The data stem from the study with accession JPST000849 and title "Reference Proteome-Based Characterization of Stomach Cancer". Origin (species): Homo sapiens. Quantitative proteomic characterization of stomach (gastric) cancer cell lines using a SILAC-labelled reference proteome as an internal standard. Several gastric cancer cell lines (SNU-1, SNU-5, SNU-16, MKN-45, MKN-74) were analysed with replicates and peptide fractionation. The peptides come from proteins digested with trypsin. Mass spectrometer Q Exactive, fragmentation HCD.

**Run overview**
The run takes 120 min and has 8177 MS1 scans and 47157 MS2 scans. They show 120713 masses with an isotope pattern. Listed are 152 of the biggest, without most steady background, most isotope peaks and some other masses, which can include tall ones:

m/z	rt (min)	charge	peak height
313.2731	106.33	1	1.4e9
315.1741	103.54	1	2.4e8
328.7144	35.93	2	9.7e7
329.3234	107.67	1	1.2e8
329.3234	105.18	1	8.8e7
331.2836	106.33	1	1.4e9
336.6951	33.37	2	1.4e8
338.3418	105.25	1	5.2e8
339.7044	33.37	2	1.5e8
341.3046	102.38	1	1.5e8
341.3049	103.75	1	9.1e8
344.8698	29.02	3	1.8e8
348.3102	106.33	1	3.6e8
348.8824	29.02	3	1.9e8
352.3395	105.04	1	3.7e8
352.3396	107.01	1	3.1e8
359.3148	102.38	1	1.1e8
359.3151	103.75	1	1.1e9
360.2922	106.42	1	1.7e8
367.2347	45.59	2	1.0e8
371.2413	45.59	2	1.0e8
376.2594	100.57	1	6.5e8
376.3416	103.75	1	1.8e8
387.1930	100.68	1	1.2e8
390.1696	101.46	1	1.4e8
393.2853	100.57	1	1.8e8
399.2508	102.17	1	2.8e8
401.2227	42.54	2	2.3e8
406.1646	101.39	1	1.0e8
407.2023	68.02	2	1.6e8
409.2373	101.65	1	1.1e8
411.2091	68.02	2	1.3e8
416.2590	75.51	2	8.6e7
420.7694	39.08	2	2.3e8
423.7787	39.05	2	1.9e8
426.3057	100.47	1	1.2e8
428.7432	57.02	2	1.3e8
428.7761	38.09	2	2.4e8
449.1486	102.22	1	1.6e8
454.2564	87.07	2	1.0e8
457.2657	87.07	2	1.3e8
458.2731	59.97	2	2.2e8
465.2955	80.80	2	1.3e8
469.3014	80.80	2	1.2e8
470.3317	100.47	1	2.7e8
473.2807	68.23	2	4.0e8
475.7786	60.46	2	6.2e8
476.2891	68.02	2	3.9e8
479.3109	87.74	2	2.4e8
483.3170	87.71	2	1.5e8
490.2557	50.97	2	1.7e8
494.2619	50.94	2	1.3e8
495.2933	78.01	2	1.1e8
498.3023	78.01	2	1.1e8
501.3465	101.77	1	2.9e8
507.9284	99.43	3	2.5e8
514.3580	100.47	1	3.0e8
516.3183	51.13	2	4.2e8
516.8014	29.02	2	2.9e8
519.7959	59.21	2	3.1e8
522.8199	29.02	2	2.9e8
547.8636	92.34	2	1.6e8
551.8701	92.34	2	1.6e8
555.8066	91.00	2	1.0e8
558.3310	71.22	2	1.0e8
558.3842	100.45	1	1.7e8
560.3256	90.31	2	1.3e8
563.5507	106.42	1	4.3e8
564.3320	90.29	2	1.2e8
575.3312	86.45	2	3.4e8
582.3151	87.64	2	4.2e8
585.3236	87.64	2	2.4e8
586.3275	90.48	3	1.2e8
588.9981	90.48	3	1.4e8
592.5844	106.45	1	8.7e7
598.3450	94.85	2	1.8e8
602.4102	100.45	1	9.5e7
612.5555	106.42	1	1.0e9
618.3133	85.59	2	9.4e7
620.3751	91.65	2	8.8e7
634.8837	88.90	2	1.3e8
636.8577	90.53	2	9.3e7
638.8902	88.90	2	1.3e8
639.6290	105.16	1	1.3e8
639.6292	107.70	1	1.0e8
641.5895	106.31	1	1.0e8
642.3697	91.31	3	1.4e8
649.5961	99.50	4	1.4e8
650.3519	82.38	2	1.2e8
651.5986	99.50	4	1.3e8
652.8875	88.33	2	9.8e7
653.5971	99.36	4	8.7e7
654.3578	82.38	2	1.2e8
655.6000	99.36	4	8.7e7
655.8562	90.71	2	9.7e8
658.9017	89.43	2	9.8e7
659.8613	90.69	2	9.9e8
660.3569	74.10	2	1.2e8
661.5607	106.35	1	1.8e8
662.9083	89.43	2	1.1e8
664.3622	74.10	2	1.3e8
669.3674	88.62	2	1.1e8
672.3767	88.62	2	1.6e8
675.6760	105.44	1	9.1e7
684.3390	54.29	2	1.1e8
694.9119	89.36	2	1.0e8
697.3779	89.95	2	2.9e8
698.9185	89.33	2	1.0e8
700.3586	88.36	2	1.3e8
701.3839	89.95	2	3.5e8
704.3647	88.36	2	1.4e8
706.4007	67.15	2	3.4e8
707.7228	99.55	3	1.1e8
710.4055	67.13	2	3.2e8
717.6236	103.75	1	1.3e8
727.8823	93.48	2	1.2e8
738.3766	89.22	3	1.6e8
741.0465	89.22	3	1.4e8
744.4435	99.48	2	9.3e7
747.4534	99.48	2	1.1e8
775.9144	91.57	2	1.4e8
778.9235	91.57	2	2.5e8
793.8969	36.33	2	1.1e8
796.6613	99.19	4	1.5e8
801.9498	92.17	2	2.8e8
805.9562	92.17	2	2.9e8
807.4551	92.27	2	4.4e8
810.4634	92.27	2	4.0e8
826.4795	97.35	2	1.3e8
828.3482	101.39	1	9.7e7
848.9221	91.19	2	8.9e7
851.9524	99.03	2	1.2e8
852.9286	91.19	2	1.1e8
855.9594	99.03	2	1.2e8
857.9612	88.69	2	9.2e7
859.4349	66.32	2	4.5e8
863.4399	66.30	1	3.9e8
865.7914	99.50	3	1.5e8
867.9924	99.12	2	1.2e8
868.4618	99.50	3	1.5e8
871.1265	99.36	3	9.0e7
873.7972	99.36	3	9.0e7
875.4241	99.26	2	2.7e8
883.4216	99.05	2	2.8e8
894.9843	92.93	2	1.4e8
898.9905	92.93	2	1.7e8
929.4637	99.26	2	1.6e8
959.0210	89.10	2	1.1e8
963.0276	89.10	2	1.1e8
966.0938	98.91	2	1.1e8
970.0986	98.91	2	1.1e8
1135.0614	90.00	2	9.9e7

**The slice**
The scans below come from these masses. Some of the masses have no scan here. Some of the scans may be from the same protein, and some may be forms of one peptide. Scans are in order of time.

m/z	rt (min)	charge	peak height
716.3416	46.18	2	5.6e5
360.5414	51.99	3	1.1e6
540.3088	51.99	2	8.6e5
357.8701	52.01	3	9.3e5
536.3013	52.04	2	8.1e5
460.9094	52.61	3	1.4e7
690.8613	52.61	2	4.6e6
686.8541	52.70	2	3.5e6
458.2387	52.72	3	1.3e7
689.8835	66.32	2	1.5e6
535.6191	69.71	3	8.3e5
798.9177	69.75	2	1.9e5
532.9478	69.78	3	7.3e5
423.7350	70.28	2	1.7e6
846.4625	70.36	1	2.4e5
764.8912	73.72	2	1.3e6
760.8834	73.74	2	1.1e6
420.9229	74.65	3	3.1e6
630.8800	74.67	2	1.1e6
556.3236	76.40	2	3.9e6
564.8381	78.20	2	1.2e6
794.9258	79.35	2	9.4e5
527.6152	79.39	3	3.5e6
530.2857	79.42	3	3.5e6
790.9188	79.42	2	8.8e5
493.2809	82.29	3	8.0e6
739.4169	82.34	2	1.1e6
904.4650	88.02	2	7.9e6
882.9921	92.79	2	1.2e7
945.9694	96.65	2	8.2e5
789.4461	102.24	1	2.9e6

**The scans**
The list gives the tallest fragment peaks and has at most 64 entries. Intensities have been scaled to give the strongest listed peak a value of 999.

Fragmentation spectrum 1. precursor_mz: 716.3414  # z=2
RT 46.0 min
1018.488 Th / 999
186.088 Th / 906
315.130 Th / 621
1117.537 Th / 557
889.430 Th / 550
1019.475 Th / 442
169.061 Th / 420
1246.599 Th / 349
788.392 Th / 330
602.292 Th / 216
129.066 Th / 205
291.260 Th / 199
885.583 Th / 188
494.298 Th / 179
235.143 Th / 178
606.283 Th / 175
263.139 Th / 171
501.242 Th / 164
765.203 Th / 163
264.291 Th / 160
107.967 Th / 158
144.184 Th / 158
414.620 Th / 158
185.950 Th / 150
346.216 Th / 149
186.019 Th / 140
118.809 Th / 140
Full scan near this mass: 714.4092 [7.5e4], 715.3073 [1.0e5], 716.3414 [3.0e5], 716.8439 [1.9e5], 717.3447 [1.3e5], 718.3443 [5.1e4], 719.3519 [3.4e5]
What it could be:
1) GQEVETSVTYYR - secure
Protein: Cytochrome b5 type B (CYB5B, O43169)
Labelled peaks:
y8	1018.488
b2	186.088
b3	315.130
y9	1117.537
y7	889.430
b2-NH3	169.061
y10	1246.599
y6	788.392
y4	602.292
y3	501.242

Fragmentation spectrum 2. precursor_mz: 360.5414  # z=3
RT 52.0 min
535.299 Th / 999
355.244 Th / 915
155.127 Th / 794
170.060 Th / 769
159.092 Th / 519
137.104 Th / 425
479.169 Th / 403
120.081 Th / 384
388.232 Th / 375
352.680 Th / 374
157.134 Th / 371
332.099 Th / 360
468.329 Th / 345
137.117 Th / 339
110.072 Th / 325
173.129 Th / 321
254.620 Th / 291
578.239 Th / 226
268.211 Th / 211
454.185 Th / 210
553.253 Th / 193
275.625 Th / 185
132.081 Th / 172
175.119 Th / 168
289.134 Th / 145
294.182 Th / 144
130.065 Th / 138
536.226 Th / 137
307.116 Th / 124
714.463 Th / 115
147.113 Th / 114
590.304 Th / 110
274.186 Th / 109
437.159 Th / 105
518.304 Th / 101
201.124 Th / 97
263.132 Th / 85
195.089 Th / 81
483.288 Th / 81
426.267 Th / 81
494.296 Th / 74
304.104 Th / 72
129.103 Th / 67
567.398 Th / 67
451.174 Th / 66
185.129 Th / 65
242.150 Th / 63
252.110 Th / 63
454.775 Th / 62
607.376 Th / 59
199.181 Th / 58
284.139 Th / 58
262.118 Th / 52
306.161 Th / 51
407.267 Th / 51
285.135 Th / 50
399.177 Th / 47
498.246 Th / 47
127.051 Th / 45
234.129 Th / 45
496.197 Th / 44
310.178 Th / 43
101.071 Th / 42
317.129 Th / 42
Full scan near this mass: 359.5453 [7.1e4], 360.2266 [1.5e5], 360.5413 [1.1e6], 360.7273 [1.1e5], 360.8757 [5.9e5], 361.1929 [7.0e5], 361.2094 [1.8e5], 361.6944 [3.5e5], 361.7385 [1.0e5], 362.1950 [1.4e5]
What it could be:
1) NGGHFVISIK[Label:13C(6)15N(2)] - secure
Protein: rRNA 2'-O-methyltransferase fibrillarin (FBL, P22087)
Labelled peaks:
y3	355.244
y1	155.127
imm(F)	120.081
y4	468.329
y1-H2O	137.117
imm(H)	110.072
y2	268.211
y6	714.463
y9++	483.288
y7++	426.267
y5	567.398
internal-GGH	252.110
y8++	454.775
internal-GGHF	399.177
b5-NH3	496.197

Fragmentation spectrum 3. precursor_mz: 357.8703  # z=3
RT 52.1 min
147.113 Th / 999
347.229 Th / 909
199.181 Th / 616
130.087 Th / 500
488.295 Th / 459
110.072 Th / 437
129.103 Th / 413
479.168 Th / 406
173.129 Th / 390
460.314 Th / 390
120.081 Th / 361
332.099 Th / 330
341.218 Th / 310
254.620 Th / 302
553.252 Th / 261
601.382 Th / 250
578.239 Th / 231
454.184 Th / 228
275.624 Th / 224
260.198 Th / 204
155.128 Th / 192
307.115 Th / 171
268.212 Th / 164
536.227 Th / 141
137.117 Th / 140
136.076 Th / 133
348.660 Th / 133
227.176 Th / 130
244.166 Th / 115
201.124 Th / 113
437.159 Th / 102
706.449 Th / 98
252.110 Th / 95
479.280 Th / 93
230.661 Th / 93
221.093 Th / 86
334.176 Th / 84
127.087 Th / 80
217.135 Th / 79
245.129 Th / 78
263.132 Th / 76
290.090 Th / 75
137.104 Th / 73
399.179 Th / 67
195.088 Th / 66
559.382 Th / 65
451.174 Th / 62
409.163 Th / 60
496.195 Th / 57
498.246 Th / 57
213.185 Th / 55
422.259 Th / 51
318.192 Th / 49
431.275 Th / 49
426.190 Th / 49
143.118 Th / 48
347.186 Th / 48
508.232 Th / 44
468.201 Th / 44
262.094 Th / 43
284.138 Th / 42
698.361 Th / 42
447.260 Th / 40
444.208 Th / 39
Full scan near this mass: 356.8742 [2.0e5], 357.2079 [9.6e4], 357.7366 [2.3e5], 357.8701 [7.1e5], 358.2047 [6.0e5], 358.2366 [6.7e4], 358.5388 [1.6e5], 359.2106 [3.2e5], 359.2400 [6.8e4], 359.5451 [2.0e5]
Relative to scan 2, the neutral mass is about 8.01 Da lighter. Shifted by that mass: scan 2's y1 to 147.113, y2 to 260.198, y3 to 347.229, y4 to 460.314, y5 to 559.382.
What it could be:
1) NGGHFVISIK - secure
Protein: rRNA 2'-O-methyltransferase fibrillarin (FBL, P22087)
Labelled peaks:
y1	147.113
y3	347.229
y1-NH3	130.087
imm(H)	110.072
y1-H2O	129.103
y4	460.314
imm(F)	120.081
y2	260.198
y6	706.449
internal-GGH	252.110
y9++	479.280
y4++	230.661
internal-GGHF	399.179
y5	559.382
b5-NH3	496.195
y7++	422.259
internal-FVIS	447.260

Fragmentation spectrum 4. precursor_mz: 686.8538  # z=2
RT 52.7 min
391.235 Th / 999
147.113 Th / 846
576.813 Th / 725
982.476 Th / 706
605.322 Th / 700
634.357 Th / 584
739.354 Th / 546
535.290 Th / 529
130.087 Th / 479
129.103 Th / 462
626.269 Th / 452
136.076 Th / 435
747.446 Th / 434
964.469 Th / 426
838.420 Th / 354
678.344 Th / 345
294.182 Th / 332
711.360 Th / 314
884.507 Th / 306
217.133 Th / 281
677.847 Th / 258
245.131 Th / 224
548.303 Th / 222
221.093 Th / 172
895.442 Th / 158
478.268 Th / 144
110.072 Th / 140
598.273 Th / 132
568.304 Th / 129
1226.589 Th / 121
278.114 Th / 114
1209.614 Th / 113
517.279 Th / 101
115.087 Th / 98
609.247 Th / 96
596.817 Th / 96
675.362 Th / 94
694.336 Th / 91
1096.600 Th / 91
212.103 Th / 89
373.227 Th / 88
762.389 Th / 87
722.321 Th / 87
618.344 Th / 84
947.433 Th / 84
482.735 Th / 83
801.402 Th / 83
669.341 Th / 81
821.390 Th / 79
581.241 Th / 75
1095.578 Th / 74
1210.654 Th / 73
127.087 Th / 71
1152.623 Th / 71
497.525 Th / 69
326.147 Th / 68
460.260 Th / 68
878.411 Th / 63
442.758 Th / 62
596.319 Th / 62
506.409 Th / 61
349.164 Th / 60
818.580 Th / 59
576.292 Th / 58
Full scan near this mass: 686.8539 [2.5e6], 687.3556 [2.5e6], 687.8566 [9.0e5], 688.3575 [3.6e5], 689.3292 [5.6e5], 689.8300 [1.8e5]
What it could be:
1) YGGPNHIVGSPFK - secure
Protein: Filamin-B (FLNB, O75369)
Labelled peaks:
y3	391.235
y1	147.113
y11++	576.813
b10	982.476
y12++	605.322
y6	634.357
b7	739.354
y5	535.290
y1-NH3	130.087
y1-H2O	129.103
b6	626.269
imm(Y)	136.076
y7	747.446
b10-H2O	964.469
b8	838.420
precursor-NH3++	678.344
y2	294.182
a7	711.360
y8	884.507
internal-PF-CO	217.133
precursor-H2O++	677.847
internal-PF	245.131
y10++	548.303
b2	221.093
b9	895.442
y4	478.268
imm(H)	110.072
a6	598.273
y11-NH3++	568.304
b12	1226.589
b3	278.114
y5-H2O	517.279
b6-NH3	609.247
y12-NH3++	596.817
internal-PN	212.103
y3-H2O	373.227
b7-NH3	722.321
b10-H2O++	482.735
b8-NH3	821.390
y11	1152.623
internal-GGPN	326.147
y4-H2O	460.260
b9-NH3	878.411
y8++	442.758
y12-H2O++	596.319
internal-PNH	349.164

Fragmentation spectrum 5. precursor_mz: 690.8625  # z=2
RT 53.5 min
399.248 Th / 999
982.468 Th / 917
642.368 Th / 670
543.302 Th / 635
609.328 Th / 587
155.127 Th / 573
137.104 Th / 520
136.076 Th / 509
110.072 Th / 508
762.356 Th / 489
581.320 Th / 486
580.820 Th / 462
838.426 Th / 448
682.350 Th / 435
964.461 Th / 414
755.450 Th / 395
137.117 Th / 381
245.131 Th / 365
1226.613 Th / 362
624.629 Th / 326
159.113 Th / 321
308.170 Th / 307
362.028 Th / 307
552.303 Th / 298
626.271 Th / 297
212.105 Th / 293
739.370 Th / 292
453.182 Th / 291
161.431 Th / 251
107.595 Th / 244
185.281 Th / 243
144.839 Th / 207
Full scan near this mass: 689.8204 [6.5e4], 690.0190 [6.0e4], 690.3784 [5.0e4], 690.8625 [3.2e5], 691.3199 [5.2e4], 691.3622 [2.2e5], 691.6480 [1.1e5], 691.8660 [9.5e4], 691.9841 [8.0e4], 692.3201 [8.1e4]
Against scan 4, this peptide measures about 8.02 Da heavier. The peaks in common include that scan's b6, b8, b10 and b12. Moved by the same mass: that scan's y1 to 155.127, y3 to 399.248, y5 to 543.302, y6 to 642.368, y7 to 755.450.
What it could be:
1) YGGPNHIVGSPFK[Label:13C(6)15N(2)] - secure
Protein: Filamin-B (FLNB, O75369)
Labelled peaks:
y3	399.248
b10	982.468
y6	642.368
y5	543.302
y12++	609.328
y1	155.127
imm(Y)	136.076
imm(H)	110.072
y11++ isotope	581.320
y11++	580.820
b8	838.426
precursor-NH3++	682.350
b10-H2O	964.461
y7	755.450
y1-H2O	137.117
b12	1226.613
y10++	552.303
b6	626.271

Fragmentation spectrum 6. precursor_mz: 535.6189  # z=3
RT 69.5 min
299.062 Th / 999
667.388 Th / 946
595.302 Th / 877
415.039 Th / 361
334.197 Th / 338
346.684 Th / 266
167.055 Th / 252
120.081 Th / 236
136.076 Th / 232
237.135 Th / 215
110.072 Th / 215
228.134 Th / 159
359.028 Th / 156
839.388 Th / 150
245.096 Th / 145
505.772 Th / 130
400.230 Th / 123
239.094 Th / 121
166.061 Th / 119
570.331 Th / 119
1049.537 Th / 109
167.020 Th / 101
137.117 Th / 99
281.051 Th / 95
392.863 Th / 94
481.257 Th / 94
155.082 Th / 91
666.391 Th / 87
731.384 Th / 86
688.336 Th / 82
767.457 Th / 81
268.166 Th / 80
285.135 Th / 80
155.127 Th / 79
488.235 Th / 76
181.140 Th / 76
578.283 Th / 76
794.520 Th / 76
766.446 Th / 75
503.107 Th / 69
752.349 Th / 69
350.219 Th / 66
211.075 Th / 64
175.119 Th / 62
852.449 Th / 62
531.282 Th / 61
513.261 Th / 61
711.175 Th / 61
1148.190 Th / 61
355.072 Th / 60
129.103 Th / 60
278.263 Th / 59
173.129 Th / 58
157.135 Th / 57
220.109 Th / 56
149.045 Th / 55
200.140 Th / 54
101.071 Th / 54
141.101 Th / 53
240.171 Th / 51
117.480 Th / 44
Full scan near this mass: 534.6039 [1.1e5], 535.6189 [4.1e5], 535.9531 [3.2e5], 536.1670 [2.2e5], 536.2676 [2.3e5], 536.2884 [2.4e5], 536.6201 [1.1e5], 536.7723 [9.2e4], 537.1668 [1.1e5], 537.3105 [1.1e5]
What it could be:
1) VHLMNPM[Oxidation]VPGLTGSK[Label:13C(6)15N(2)] - secure
Protein: Tyrosine--tRNA ligase, cytoplasmic (YARS1, P54577)
Labelled peaks:
y7	667.388
b5	595.302
y7++	334.197
b6++	346.684
b2	237.135
imm(H)	110.072
b7	839.388
internal-PM[Oxidation]	245.096
y10++	505.772
y4	400.230
y6	570.331
y1-H2O	137.117
b4	481.257
internal-PG	155.082
internal-PGL	268.166
y1	155.127
b5-NH3	578.283
y8	766.446
b3	350.219

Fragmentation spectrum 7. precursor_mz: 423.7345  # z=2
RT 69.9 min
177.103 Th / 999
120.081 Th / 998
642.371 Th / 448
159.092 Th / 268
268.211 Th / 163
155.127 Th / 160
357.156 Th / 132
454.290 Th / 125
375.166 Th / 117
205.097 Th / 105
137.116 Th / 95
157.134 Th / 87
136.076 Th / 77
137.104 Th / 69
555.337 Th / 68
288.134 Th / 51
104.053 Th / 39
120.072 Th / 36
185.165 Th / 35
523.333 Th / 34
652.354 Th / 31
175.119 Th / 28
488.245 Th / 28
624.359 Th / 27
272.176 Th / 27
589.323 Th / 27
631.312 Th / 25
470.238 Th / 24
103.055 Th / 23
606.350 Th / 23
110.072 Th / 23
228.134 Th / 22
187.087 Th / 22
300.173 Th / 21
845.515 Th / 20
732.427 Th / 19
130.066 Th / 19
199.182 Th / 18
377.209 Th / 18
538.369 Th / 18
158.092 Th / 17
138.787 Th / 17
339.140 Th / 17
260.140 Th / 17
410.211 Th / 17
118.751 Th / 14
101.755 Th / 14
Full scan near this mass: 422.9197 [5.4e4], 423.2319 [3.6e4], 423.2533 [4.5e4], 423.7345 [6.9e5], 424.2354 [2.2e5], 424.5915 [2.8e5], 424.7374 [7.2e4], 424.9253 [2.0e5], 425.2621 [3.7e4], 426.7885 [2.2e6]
What it could be:
1) GFSTWLK[Label:13C(6)15N(2)] - secure
Protein: Moesin (MSN, P26038)
Labelled peaks:
a2	177.103
imm(F)	120.081
y5	642.371
imm(W)	159.092
y2	268.211
y1	155.127
y3	454.290
b4-H2O	375.166
b2	205.097
y1-H2O	137.116
y4	555.337
internal-TW	288.134
y5-H2O	624.359
internal-WL-CO	272.176
b2-H2O	187.087
internal-WL	300.173
internal-TW-CO	260.140

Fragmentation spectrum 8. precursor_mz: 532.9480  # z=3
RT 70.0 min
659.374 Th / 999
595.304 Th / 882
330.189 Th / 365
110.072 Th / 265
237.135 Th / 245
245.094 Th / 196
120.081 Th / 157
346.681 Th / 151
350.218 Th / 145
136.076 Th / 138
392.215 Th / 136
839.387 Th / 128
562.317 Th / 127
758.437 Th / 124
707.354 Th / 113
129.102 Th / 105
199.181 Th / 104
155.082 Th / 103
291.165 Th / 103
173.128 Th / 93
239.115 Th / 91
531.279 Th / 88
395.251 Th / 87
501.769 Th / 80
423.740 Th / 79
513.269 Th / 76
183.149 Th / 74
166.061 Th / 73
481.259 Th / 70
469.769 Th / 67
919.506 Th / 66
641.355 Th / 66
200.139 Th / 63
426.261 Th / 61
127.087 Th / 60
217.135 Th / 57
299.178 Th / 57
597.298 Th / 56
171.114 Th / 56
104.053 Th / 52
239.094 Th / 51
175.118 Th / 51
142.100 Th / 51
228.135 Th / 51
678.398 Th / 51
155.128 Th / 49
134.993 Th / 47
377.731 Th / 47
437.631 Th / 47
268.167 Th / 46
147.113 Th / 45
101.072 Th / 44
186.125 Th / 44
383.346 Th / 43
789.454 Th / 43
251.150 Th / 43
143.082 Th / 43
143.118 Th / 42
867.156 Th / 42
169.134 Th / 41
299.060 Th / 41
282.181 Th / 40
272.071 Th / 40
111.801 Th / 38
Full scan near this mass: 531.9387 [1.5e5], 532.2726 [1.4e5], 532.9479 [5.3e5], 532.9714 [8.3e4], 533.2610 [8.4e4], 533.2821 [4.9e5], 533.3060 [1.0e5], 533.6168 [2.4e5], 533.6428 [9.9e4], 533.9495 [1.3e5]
Relative to scan 6, this peptide measures about 8.01 Da lighter. Recurring here: that scan's b2, b3, b4, b5, b6++ and b7. Moved by the same mass, divided by the ion's charge: scan 6's y1 to 147.113, y4 to 392.215, y6 to 562.317, y7 to 659.374, y7++ to 330.189.
What it could be:
1) VHLMNPM[Oxidation]VPGLTGSK - secure
Protein: Tyrosine--tRNA ligase, cytoplasmic (YARS1, P54577)
Labelled peaks:
y7	659.374
b5	595.304
y7++	330.189
imm(H)	110.072
b2	237.135
internal-PM[Oxidation]	245.094
b6++	346.681
b3	350.218
y4	392.215
b7	839.387
y6	562.317
y8	758.437
y1-H2O	129.102
internal-PG	155.082
y3	291.165
y10++	501.769
internal-PGLTGS	513.269
b4	481.259
y10-CH4SO++	469.769
y7-H2O	641.355
internal-PG-CO	127.087
internal-GL	171.114
imm(M)	104.053
internal-PGL	268.167
y1	147.113
internal-HL	251.150
internal-GL-CO	143.118

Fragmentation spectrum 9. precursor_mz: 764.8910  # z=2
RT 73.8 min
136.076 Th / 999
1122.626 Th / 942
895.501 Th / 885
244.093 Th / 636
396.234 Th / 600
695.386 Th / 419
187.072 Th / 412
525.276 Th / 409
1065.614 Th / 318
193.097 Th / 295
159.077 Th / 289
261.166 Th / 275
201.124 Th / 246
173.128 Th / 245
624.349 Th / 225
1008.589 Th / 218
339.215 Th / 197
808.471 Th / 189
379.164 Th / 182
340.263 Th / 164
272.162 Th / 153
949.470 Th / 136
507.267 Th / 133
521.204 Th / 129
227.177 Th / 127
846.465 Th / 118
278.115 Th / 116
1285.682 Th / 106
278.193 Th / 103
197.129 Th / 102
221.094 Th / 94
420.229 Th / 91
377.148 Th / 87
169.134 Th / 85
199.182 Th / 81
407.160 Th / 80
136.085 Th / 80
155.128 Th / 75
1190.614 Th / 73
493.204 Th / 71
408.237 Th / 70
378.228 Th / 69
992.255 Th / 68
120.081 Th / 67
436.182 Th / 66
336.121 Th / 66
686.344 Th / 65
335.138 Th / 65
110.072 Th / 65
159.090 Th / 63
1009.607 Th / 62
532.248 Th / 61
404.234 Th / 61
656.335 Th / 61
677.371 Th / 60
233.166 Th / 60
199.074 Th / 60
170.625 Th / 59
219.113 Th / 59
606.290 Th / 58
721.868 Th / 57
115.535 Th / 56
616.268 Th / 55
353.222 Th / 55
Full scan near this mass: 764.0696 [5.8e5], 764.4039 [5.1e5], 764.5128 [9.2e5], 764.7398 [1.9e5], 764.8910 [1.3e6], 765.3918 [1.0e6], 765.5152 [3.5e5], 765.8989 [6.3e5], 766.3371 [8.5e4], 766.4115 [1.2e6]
What it could be:
1) DAGYGGISLAVEGPSK[Label:13C(6)15N(2)] - secure
Protein: Filamin-B (FLNB, O75369)
Labelled peaks:
imm(Y)	136.076
y12	1122.626
y9	895.501
b3	244.093
y4	396.234
y7	695.386
b2	187.072
y5	525.276
y11	1065.614
internal-GY-CO	193.097
a2	159.077
internal-IS	201.124
internal-IS-CO	173.128
y6	624.349
y10	1008.589
y3	339.215
y8	808.471
a4	379.164
internal-SLA	272.162
y5-H2O	507.267
b6	521.204
internal-GYG	278.115
y13	1285.682
internal-GY	221.094
b4	407.160
y1	155.128
a6	493.204
y4-H2O	378.228
internal-GYGG	335.138
y7-H2O	677.371
b7-H2O	616.268

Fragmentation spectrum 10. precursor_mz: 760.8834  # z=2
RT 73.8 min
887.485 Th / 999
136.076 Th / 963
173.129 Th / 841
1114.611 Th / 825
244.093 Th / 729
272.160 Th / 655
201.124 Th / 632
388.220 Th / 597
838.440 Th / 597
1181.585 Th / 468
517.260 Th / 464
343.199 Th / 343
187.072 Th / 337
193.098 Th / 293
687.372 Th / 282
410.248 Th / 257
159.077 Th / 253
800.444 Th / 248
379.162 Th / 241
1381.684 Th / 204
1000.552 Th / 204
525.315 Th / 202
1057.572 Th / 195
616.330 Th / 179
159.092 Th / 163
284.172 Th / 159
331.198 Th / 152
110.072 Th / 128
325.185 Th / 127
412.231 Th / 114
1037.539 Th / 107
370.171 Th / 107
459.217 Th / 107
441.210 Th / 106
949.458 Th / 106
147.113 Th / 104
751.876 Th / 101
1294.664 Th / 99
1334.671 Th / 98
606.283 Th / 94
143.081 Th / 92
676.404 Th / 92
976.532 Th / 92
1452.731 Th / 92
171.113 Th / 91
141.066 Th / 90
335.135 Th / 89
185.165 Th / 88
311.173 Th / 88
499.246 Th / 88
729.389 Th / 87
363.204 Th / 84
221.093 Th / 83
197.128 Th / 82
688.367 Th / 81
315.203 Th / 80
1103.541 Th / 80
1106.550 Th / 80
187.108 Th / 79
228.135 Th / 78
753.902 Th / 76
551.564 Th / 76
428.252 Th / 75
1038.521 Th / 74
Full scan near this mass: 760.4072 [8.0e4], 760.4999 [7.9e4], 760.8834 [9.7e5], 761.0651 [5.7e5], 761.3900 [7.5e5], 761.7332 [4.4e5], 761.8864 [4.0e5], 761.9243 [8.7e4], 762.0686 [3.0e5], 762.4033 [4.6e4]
Relative to scan 9, this peptide measures about 8.02 Da lighter. Shared peaks include scan 9's b2 and b3. Moved by the same mass: that scan's y1 to 147.113, y3 to 331.198, y4 to 388.220, y5 to 517.260, y6 to 616.330.
What it could be:
1) DAGYGGISLAVEGPSK - secure
Protein: Filamin-B (FLNB, O75369)
Labelled peaks:
y9	887.485
imm(Y)	136.076
internal-IS-CO	173.129
y12	1114.611
b3	244.093
internal-SLA	272.160
internal-IS	201.124
y4	388.220
y5	517.260
b2	187.072
internal-GY-CO	193.098
y7	687.372
a2	159.077
y8	800.444
y10	1000.552
y11	1057.572
y6	616.330
y3	331.198
y1	147.113
precursor-H2O++	751.876
y14	1334.671
internal-GI	171.113
internal-GYGG	335.135
y5-H2O	499.246
internal-GY	221.093
internal-GGI	228.135

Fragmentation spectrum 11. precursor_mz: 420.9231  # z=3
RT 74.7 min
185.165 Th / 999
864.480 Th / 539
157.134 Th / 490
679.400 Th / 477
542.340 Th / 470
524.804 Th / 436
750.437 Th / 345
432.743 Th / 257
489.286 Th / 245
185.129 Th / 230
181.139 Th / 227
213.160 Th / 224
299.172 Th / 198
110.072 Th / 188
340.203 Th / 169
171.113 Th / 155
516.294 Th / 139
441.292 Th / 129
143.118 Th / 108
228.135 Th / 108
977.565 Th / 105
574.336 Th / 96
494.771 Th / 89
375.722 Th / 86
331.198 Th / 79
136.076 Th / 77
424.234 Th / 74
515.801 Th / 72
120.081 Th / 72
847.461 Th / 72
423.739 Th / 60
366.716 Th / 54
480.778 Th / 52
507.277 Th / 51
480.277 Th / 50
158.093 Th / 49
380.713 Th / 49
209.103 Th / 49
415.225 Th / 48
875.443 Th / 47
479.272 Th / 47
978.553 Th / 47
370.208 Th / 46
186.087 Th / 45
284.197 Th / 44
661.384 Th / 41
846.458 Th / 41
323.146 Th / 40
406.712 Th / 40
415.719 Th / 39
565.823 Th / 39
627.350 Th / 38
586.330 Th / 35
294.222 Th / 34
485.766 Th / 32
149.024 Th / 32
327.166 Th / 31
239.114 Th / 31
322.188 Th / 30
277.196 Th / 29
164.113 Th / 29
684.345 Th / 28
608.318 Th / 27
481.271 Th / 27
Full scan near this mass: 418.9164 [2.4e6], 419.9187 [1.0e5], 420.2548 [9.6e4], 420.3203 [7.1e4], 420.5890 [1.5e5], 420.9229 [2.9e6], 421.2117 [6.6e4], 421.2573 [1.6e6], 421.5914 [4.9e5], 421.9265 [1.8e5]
What it could be:
1) IVALNAHTFLR[Label:13C(6)] - secure
Protein: rRNA 2'-O-methyltransferase fibrillarin (FBL, P22087) (or a close relative)
Labelled peaks:
a2	185.165
y7	864.480
internal-AL-CO	157.134
y5	679.400
y4	542.340
y9++	524.804
y6	750.437
y7++	432.743
y8++	489.286
internal-AL	185.129
y1	181.139
b2	213.160
internal-ALN	299.172
imm(H)	110.072
y5++	340.203
internal-VA	171.113
y9-NH3++	516.294
y3	441.292
internal-VA-CO	143.118
internal-LN	228.135
y8	977.565
y10++	574.336
y6++	375.722
y5-H2O++	331.198
y7-NH3++	424.234
y9-H2O++	515.801
imm(F)	120.081
y7-NH3	847.461
y7-H2O++	423.739
y6-H2O++	366.716
y8-H2O++ isotope	480.778
y8-H2O++	480.277
internal-NA-CO	158.093
internal-AH	209.103
internal-ALNA	370.208
internal-NA	186.087
b3	284.197
y5-H2O	661.384
internal-NAH	323.146
y10-NH3++	565.823
y2	294.222
internal-HT	239.114
y2-NH3	277.196
y1-NH3	164.113

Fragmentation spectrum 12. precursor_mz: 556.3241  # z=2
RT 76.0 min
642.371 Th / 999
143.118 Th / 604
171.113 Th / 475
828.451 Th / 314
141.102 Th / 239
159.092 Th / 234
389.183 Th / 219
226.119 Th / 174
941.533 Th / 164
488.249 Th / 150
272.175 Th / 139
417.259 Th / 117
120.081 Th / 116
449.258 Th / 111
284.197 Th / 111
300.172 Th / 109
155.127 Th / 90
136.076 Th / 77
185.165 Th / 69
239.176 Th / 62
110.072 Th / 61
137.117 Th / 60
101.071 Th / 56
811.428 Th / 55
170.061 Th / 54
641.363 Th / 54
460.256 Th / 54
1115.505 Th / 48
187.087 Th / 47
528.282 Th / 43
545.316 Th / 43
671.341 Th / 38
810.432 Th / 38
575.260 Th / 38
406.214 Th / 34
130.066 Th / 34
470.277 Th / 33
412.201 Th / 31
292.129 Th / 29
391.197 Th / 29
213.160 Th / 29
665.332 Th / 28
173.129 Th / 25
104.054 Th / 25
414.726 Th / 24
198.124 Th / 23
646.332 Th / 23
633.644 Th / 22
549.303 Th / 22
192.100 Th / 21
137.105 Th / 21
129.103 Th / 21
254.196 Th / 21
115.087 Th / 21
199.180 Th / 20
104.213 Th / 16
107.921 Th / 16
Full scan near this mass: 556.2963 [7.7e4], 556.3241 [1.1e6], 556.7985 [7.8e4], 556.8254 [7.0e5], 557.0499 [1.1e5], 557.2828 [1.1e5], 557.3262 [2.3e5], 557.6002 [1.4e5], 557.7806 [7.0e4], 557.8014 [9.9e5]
What it could be:
1) AVIWPQYVK[Label:13C(6)15N(2)] - secure
Protein: Growth hormone-inducible transmembrane protein (GHITM, Q9H3K2)
Labelled peaks:
y5	642.371
a2	143.118
b2	171.113
y6	828.451
imm(W)	159.092
internal-PQY	389.183
internal-PQ	226.119
y7	941.533
internal-PQYV	488.249
internal-IW-CO	272.175
y3	417.259
b3	284.197
internal-IW	300.172
y1	155.127
imm(Y)	136.076
internal-VI-CO	185.165
y1-H2O	137.117
imm(Q)	101.071
y6-NH3	811.428
y4	545.316
internal-WPQY	575.260
y6-NH3++	406.214
b4	470.277
internal-WPQ	412.201
internal-QY	292.129
internal-QYV	391.197
internal-VI	213.160
y6++	414.726
internal-PQ-CO	198.124
y2	254.196

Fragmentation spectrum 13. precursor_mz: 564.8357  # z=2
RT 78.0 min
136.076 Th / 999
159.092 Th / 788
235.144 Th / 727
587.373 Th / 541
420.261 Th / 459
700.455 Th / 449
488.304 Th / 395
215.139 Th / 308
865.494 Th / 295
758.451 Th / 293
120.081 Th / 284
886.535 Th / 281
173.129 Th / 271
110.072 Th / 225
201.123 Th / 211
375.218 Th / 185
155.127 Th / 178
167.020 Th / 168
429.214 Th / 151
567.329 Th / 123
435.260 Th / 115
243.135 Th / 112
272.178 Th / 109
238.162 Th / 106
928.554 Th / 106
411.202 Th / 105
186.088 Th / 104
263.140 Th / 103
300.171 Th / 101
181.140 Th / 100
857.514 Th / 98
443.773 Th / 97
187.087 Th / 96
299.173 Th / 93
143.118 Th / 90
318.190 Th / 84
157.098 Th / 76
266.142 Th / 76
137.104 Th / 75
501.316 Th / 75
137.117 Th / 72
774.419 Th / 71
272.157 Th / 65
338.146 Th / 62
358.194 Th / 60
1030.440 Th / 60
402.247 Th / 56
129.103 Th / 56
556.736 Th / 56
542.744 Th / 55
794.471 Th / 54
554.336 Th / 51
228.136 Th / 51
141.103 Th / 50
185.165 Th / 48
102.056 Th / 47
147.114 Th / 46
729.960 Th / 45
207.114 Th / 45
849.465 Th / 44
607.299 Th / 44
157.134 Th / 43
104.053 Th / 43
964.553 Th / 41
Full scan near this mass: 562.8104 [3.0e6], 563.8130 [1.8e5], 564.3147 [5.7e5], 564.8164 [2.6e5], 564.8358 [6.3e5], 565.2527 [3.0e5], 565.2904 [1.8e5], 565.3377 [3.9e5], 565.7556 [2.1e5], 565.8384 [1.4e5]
What it could be:
1) ELWLVIHGR[Label:13C(6)] - secure
Protein: Cytochrome b5 type B (CYB5B, O43169)
Labelled peaks:
imm(W)	159.092
y5	587.373
y6	700.455
y4	488.304
a2	215.139
y7	886.535
imm(H)	110.072
y3	375.218
b3	429.214
y7-NH3++	435.260
b2	243.135
y2	238.162
b3-H2O	411.202
y1	181.140
y7++	443.773
y3-NH3	358.194
a1	102.056

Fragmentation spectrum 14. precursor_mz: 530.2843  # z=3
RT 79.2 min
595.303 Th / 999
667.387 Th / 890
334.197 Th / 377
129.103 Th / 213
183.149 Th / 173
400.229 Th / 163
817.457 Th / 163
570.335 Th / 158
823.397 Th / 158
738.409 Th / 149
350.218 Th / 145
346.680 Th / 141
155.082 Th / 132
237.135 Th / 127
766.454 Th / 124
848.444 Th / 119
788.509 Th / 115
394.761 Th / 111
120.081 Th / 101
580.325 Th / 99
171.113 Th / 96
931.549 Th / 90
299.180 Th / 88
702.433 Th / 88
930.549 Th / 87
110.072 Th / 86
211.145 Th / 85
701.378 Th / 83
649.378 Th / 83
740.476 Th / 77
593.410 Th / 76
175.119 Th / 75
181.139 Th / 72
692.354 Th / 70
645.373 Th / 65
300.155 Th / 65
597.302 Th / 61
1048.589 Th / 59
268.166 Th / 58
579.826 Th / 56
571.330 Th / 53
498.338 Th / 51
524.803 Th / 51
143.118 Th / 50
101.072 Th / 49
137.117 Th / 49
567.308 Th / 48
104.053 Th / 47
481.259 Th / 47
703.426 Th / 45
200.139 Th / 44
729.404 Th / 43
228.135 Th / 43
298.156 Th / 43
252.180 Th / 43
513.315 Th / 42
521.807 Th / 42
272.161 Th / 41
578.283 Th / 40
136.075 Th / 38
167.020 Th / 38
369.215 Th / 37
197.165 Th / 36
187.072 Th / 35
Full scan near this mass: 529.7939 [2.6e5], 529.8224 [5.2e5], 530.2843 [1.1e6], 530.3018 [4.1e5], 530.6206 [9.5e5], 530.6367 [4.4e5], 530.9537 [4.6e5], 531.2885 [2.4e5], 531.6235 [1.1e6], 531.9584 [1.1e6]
Relative to scan 6, the neutral mass is about 16.00 Da lighter. Shared peaks include that scan's b4, b5, b6++, y4, y6, y7, y7++ and y8. Moved by the same mass: that scan's b7 to 823.397.
What it could be:
1) VHLMNPMVPGLTGSK[Label:13C(6)15N(2)] - secure
Protein: Tyrosine--tRNA ligase, cytoplasmic (YARS1, P54577)
Labelled peaks:
b5	595.303
y7	667.387
y7++	334.197
y4	400.229
y6	570.335
b7	823.397
b3	350.218
b6++	346.680
internal-PG	155.082
b2	237.135
y8	766.454
internal-GL	171.113
y3	299.180
imm(H)	110.072
y7-H2O	649.378
b6	692.354
internal-PGL	268.166
internal-GL-CO	143.118
y1-H2O	137.117
a5	567.308
imm(M)	104.053
b4	481.259
b5++	298.156
y5	513.315
internal-GLT	272.161
b5-NH3	578.283
internal-PGLT	369.215

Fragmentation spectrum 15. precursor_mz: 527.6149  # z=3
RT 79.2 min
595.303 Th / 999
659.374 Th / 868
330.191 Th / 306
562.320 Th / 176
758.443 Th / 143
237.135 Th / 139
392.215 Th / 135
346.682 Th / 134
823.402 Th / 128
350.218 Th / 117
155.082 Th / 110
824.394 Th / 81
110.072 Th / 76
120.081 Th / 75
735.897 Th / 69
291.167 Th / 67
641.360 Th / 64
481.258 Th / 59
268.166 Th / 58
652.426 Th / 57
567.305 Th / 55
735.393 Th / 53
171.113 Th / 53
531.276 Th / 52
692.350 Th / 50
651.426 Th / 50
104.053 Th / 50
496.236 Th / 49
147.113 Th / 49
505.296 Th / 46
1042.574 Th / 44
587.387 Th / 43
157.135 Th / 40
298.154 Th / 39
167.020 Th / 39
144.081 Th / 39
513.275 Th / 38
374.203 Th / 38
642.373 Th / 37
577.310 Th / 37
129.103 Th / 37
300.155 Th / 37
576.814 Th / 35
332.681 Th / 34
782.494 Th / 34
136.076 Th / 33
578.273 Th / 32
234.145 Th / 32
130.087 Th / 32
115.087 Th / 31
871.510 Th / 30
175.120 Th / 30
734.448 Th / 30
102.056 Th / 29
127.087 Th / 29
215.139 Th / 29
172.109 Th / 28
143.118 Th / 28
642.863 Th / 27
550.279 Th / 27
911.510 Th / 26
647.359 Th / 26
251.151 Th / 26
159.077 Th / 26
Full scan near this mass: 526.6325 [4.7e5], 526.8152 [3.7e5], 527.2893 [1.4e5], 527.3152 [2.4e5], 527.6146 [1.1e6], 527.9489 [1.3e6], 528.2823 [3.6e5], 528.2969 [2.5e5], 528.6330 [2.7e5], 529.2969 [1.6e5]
Compared with scan 14, this peptide measures about 8.01 Da lighter. The peaks in common include that scan's b2, b3, b4, b5, b5++, b6, b6++ and b7. Moved by the same mass: scan 14's y3 to 291.167, y4 to 392.215, y5 to 505.296, y6 to 562.320, y7 to 659.374.
What it could be:
1) VHLMNPMVPGLTGSK - secure
Protein: Tyrosine--tRNA ligase, cytoplasmic (YARS1, P54577)
Labelled peaks:
b5	595.303
y7	659.374
y7++	330.191
y6	562.320
y8	758.443
b2	237.135
y4	392.215
b6++	346.682
b7	823.402
b3	350.218
internal-PG	155.082
imm(H)	110.072
y3	291.167
y7-H2O	641.360
b4	481.258
internal-PGL	268.166
a5	567.305
internal-GL	171.113
b6	692.350
imm(M)	104.053
internal-HLMN	496.236
y1	147.113
y5	505.296
b5++	298.154
y4-H2O	374.203
y1-H2O	129.103
b5-NH3	578.273
y2	234.145
y1-NH3	130.087
internal-PG-CO	127.087
internal-LT	215.139
internal-GL-CO	143.118
internal-HL	251.151
internal-TG	159.077

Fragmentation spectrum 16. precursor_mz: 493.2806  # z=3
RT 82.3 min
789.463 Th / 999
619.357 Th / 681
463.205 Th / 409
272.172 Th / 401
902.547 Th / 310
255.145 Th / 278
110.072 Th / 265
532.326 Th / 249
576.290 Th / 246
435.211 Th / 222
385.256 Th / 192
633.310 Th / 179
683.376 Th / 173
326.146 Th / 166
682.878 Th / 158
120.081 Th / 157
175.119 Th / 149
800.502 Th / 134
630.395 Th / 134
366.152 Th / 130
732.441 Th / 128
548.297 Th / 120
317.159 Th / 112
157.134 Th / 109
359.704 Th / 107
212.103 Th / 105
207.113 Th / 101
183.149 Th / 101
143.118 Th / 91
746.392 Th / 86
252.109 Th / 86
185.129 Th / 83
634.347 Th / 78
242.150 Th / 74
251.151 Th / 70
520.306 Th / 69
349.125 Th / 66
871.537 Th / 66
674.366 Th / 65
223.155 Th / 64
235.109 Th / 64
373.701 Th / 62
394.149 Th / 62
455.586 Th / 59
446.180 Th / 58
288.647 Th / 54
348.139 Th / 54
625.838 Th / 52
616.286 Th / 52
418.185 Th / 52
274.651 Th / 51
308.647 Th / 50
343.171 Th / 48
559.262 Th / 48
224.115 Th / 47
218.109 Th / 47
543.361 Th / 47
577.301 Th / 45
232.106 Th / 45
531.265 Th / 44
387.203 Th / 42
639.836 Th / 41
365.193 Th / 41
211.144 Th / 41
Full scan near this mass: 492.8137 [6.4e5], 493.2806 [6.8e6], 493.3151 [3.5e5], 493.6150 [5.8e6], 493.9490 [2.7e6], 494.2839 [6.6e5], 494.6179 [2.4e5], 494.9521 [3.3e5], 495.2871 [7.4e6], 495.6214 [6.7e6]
What it could be:
1) LPNNHIGISFIPR - secure
Protein: Filamin-B (FLNB, O75369)
Labelled peaks:
y7	789.463
y5	619.357
internal-PNNH	463.205
y2	272.172
y8	902.547
y2-NH3	255.145
imm(H)	110.072
y4	532.326
b5	576.290
y3	385.256
internal-PNNHIG	633.310
y12++ isotope	683.376
internal-PNN	326.146
y12++	682.878
imm(F)	120.081
y1	175.119
internal-NNH	366.152
y6	732.441
a5	548.297
internal-PN	212.103
internal-SF-CO	207.113
a2	183.149
b7	746.392
internal-NH	252.109
y11++	634.347
internal-HI	251.151
y9++	520.306
y12-NH3++	674.366
internal-HI-CO	223.155
internal-SF	235.109
b7++	373.701
y12+++	455.586
b5++	288.647
y11-NH3++	625.838
b5-NH3	559.262
internal-NH-CO	224.115
internal-NHI	365.193
b2	211.144

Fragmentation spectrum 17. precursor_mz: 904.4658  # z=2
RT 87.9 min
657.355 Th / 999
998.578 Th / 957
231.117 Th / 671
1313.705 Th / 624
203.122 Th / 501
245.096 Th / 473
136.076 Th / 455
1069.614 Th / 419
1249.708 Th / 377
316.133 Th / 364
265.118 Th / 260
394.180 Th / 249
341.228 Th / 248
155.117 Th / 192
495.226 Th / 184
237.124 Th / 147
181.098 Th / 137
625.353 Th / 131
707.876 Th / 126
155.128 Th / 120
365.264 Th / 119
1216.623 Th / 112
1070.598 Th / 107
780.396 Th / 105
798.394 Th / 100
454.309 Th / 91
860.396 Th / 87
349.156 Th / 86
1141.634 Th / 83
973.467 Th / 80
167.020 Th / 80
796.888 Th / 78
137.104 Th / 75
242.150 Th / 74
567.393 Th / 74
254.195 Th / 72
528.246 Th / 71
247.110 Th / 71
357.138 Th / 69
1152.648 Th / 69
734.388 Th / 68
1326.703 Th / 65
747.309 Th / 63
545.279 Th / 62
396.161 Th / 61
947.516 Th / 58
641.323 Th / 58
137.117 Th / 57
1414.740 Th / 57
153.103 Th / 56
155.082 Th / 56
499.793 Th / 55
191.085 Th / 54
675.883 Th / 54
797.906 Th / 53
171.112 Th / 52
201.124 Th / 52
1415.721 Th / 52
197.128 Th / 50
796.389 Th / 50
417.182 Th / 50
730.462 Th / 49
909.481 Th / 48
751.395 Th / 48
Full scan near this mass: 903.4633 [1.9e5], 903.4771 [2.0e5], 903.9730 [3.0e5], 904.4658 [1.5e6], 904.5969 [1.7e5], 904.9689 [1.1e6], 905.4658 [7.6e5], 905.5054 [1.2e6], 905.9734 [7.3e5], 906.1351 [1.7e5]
What it could be:
1) VMYTPM[Oxidation]APGNYLISVK[Label:13C(6)15N(2)] - secure
Protein: Filamin-B (FLNB, O75369)
Labelled peaks:
y12++	657.355
y9	998.578
b2	231.117
y12	1313.705
a2	203.122
internal-PM[Oxidation]	245.096
imm(Y)	136.076
y10	1069.614
y12-CH4SO	1249.708
internal-PM[Oxidation]A	316.133
internal-YT	265.118
b3	394.180
y3	341.228
b4	495.226
internal-YT-CO	237.124
y12-CH4SO++	625.353
y13++	707.876
y1	155.128
y14-H2O++	780.396
y4	454.309
y5	567.393
y2	254.195
internal-YT-H2O	247.110
y11-CH4SO	1152.648
internal-MYT	396.161
y1-H2O	137.117
y13	1414.740
internal-PG	155.082
y9++	499.793
y13-CH4SO++	675.883
internal-IS	201.124
internal-TPM[Oxidation]A	417.182
y6	730.462

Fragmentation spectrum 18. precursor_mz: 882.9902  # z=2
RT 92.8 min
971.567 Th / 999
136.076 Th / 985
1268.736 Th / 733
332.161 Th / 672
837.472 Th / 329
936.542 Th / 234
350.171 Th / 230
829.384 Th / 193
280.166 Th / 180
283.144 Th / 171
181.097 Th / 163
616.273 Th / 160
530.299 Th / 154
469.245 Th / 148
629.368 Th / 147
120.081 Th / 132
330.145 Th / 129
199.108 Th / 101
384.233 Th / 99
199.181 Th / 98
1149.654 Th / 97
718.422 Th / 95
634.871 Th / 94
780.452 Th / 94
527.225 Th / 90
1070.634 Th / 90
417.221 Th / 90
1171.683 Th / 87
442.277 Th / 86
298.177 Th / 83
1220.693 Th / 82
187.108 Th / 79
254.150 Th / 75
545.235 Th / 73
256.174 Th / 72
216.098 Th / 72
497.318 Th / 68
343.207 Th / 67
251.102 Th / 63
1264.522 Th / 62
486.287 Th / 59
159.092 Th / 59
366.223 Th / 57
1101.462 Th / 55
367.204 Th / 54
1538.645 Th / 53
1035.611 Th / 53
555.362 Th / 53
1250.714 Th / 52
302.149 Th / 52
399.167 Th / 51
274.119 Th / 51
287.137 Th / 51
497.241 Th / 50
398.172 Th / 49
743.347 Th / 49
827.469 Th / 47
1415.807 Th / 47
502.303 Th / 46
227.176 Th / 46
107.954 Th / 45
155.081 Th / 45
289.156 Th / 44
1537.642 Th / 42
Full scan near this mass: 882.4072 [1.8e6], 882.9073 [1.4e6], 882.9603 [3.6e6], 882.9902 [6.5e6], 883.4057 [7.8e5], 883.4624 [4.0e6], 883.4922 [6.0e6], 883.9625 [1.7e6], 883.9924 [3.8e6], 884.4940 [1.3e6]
What it could be:
1) VSYFPTVPGVYIVSTK[Label:13C(6)15N(2)] - secure
Protein: Filamin-B (FLNB, O75369)
Labelled peaks:
y9	971.567
imm(Y)	136.076
y12	1268.736
b3-H2O	332.161
b3	350.171
internal-PTV-H2O	280.166
internal-PT-H2O	181.097
internal-PGVYI	530.299
a4	469.245
internal-PGVYIV	629.368
imm(F)	120.081
internal-PT	199.108
y6	718.422
y12++	634.871
y10	1070.634
y11	1171.683
y4	442.277
internal-PTV	298.177
b2	187.108
internal-VPG	254.150
y2	256.174
y3	343.207
internal-SY	251.102
y9++	486.287
y5	555.362
y12-H2O	1250.714
b4	497.241
internal-SYF	398.172
y13	1415.807
internal-PG	155.081

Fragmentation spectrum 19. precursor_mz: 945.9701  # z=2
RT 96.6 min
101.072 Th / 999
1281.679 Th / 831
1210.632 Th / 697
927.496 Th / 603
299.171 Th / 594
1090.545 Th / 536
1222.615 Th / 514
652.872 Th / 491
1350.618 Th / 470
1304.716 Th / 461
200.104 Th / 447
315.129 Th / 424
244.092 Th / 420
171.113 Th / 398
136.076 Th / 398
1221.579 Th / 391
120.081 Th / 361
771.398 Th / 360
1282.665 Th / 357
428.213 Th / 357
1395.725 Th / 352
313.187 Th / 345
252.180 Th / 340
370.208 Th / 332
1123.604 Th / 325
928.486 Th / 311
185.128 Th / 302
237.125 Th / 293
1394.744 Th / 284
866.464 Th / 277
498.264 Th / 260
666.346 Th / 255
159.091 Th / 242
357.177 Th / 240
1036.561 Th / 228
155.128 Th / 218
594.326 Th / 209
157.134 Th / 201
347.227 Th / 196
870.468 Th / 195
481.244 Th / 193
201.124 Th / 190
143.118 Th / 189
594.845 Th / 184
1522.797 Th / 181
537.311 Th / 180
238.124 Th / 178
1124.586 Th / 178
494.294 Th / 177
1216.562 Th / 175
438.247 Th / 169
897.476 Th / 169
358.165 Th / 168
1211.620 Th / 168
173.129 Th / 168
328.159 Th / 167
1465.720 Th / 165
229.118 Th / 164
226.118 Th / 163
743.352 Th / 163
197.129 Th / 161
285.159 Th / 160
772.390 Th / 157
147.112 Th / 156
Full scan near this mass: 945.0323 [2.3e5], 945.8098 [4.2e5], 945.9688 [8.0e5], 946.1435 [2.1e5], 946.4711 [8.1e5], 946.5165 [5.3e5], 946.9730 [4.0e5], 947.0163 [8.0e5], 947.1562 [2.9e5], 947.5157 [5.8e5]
What it could be:
1) IAQDLEMYGVNYFSIK - secure
Protein: Moesin (MSN, P26038)
Labelled peaks:
imm(Q)	101.072
y8	927.496
y9	1090.545
y11	1350.618
internal-AQD	315.129
imm(Y)	136.076
y10	1221.579
imm(F)	120.081
y6	771.398
b4	428.213
b3	313.187
b2	185.128
internal-QDL	357.177
a2	157.134
y3	347.227
y7	870.468
y4	494.294
b11-H2O	1216.562
y1	147.112

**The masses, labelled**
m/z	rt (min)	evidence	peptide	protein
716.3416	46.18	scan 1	GQEVETSVTYYR	CYB5B
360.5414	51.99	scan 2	NGGHFVISIK[Label:13C(6)15N(2)]	FBL
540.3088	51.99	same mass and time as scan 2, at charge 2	NGGHFVISIK[Label:13C(6)15N(2)]	FBL
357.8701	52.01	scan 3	NGGHFVISIK	FBL
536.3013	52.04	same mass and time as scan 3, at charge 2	NGGHFVISIK	FBL
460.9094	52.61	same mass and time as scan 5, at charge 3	YGGPNHIVGSPFK[Label:13C(6)15N(2)]	FLNB
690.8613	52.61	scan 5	YGGPNHIVGSPFK[Label:13C(6)15N(2)]	FLNB
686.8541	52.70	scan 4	YGGPNHIVGSPFK	FLNB
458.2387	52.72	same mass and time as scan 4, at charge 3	YGGPNHIVGSPFK	FLNB
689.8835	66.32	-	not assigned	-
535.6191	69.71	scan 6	VHLMNPM[Oxidation]VPGLTGSK[Label:13C(6)15N(2)]	YARS1
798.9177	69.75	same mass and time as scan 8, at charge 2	VHLMNPM[Oxidation]VPGLTGSK	YARS1
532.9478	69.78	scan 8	VHLMNPM[Oxidation]VPGLTGSK	YARS1
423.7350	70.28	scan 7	GFSTWLK[Label:13C(6)15N(2)]	MSN
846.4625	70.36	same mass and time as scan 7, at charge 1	GFSTWLK[Label:13C(6)15N(2)]	MSN
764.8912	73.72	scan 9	DAGYGGISLAVEGPSK[Label:13C(6)15N(2)]	FLNB
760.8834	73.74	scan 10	DAGYGGISLAVEGPSK	FLNB
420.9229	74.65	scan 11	IVALNAHTFLR[Label:13C(6)]	FBL (or a close relative)
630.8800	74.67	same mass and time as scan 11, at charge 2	IVALNAHTFLR[Label:13C(6)]	FBL (or a close relative)
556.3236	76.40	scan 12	AVIWPQYVK[Label:13C(6)15N(2)]	GHITM
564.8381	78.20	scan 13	ELWLVIHGR[Label:13C(6)]	CYB5B
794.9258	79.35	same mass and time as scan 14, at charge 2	VHLMNPMVPGLTGSK[Label:13C(6)15N(2)]	YARS1
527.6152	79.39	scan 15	VHLMNPMVPGLTGSK	YARS1
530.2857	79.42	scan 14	VHLMNPMVPGLTGSK[Label:13C(6)15N(2)]	YARS1
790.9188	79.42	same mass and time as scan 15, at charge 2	VHLMNPMVPGLTGSK	YARS1
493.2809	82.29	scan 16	LPNNHIGISFIPR	FLNB
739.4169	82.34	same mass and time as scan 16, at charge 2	LPNNHIGISFIPR	FLNB
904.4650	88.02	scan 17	VMYTPM[Oxidation]APGNYLISVK[Label:13C(6)15N(2)]	FLNB
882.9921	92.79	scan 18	VSYFPTVPGVYIVSTK[Label:13C(6)15N(2)]	FLNB
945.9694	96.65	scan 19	IAQDLEMYGVNYFSIK	MSN
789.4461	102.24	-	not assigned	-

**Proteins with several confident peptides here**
- Scans 1 and 13: 2 peptides of Cytochrome b5 type B (CYB5B, O43169). These scans cover residues 17-28 and 40-48 of its 150 residues.
- Scans 2, 3 and 11: 2 peptides of rRNA 2'-O-methyltransferase fibrillarin (FBL, P22087). These scans cover residues 245-265 of its 321 residues. 1 of the peptides could also come from a close relative.
- Scans 4, 5, 9, 10, 16, 17 and 18: 5 peptides of Filamin-B (FLNB, O75369). These scans cover residues 1957-1969, 2029-2044, 2059-2074 and 2440-2468 of its 2602 residues.
- Scans 7 and 19: 2 peptides of Moesin (MSN, P26038). These scans cover residues 54-60 and 194-209 of its 577 residues.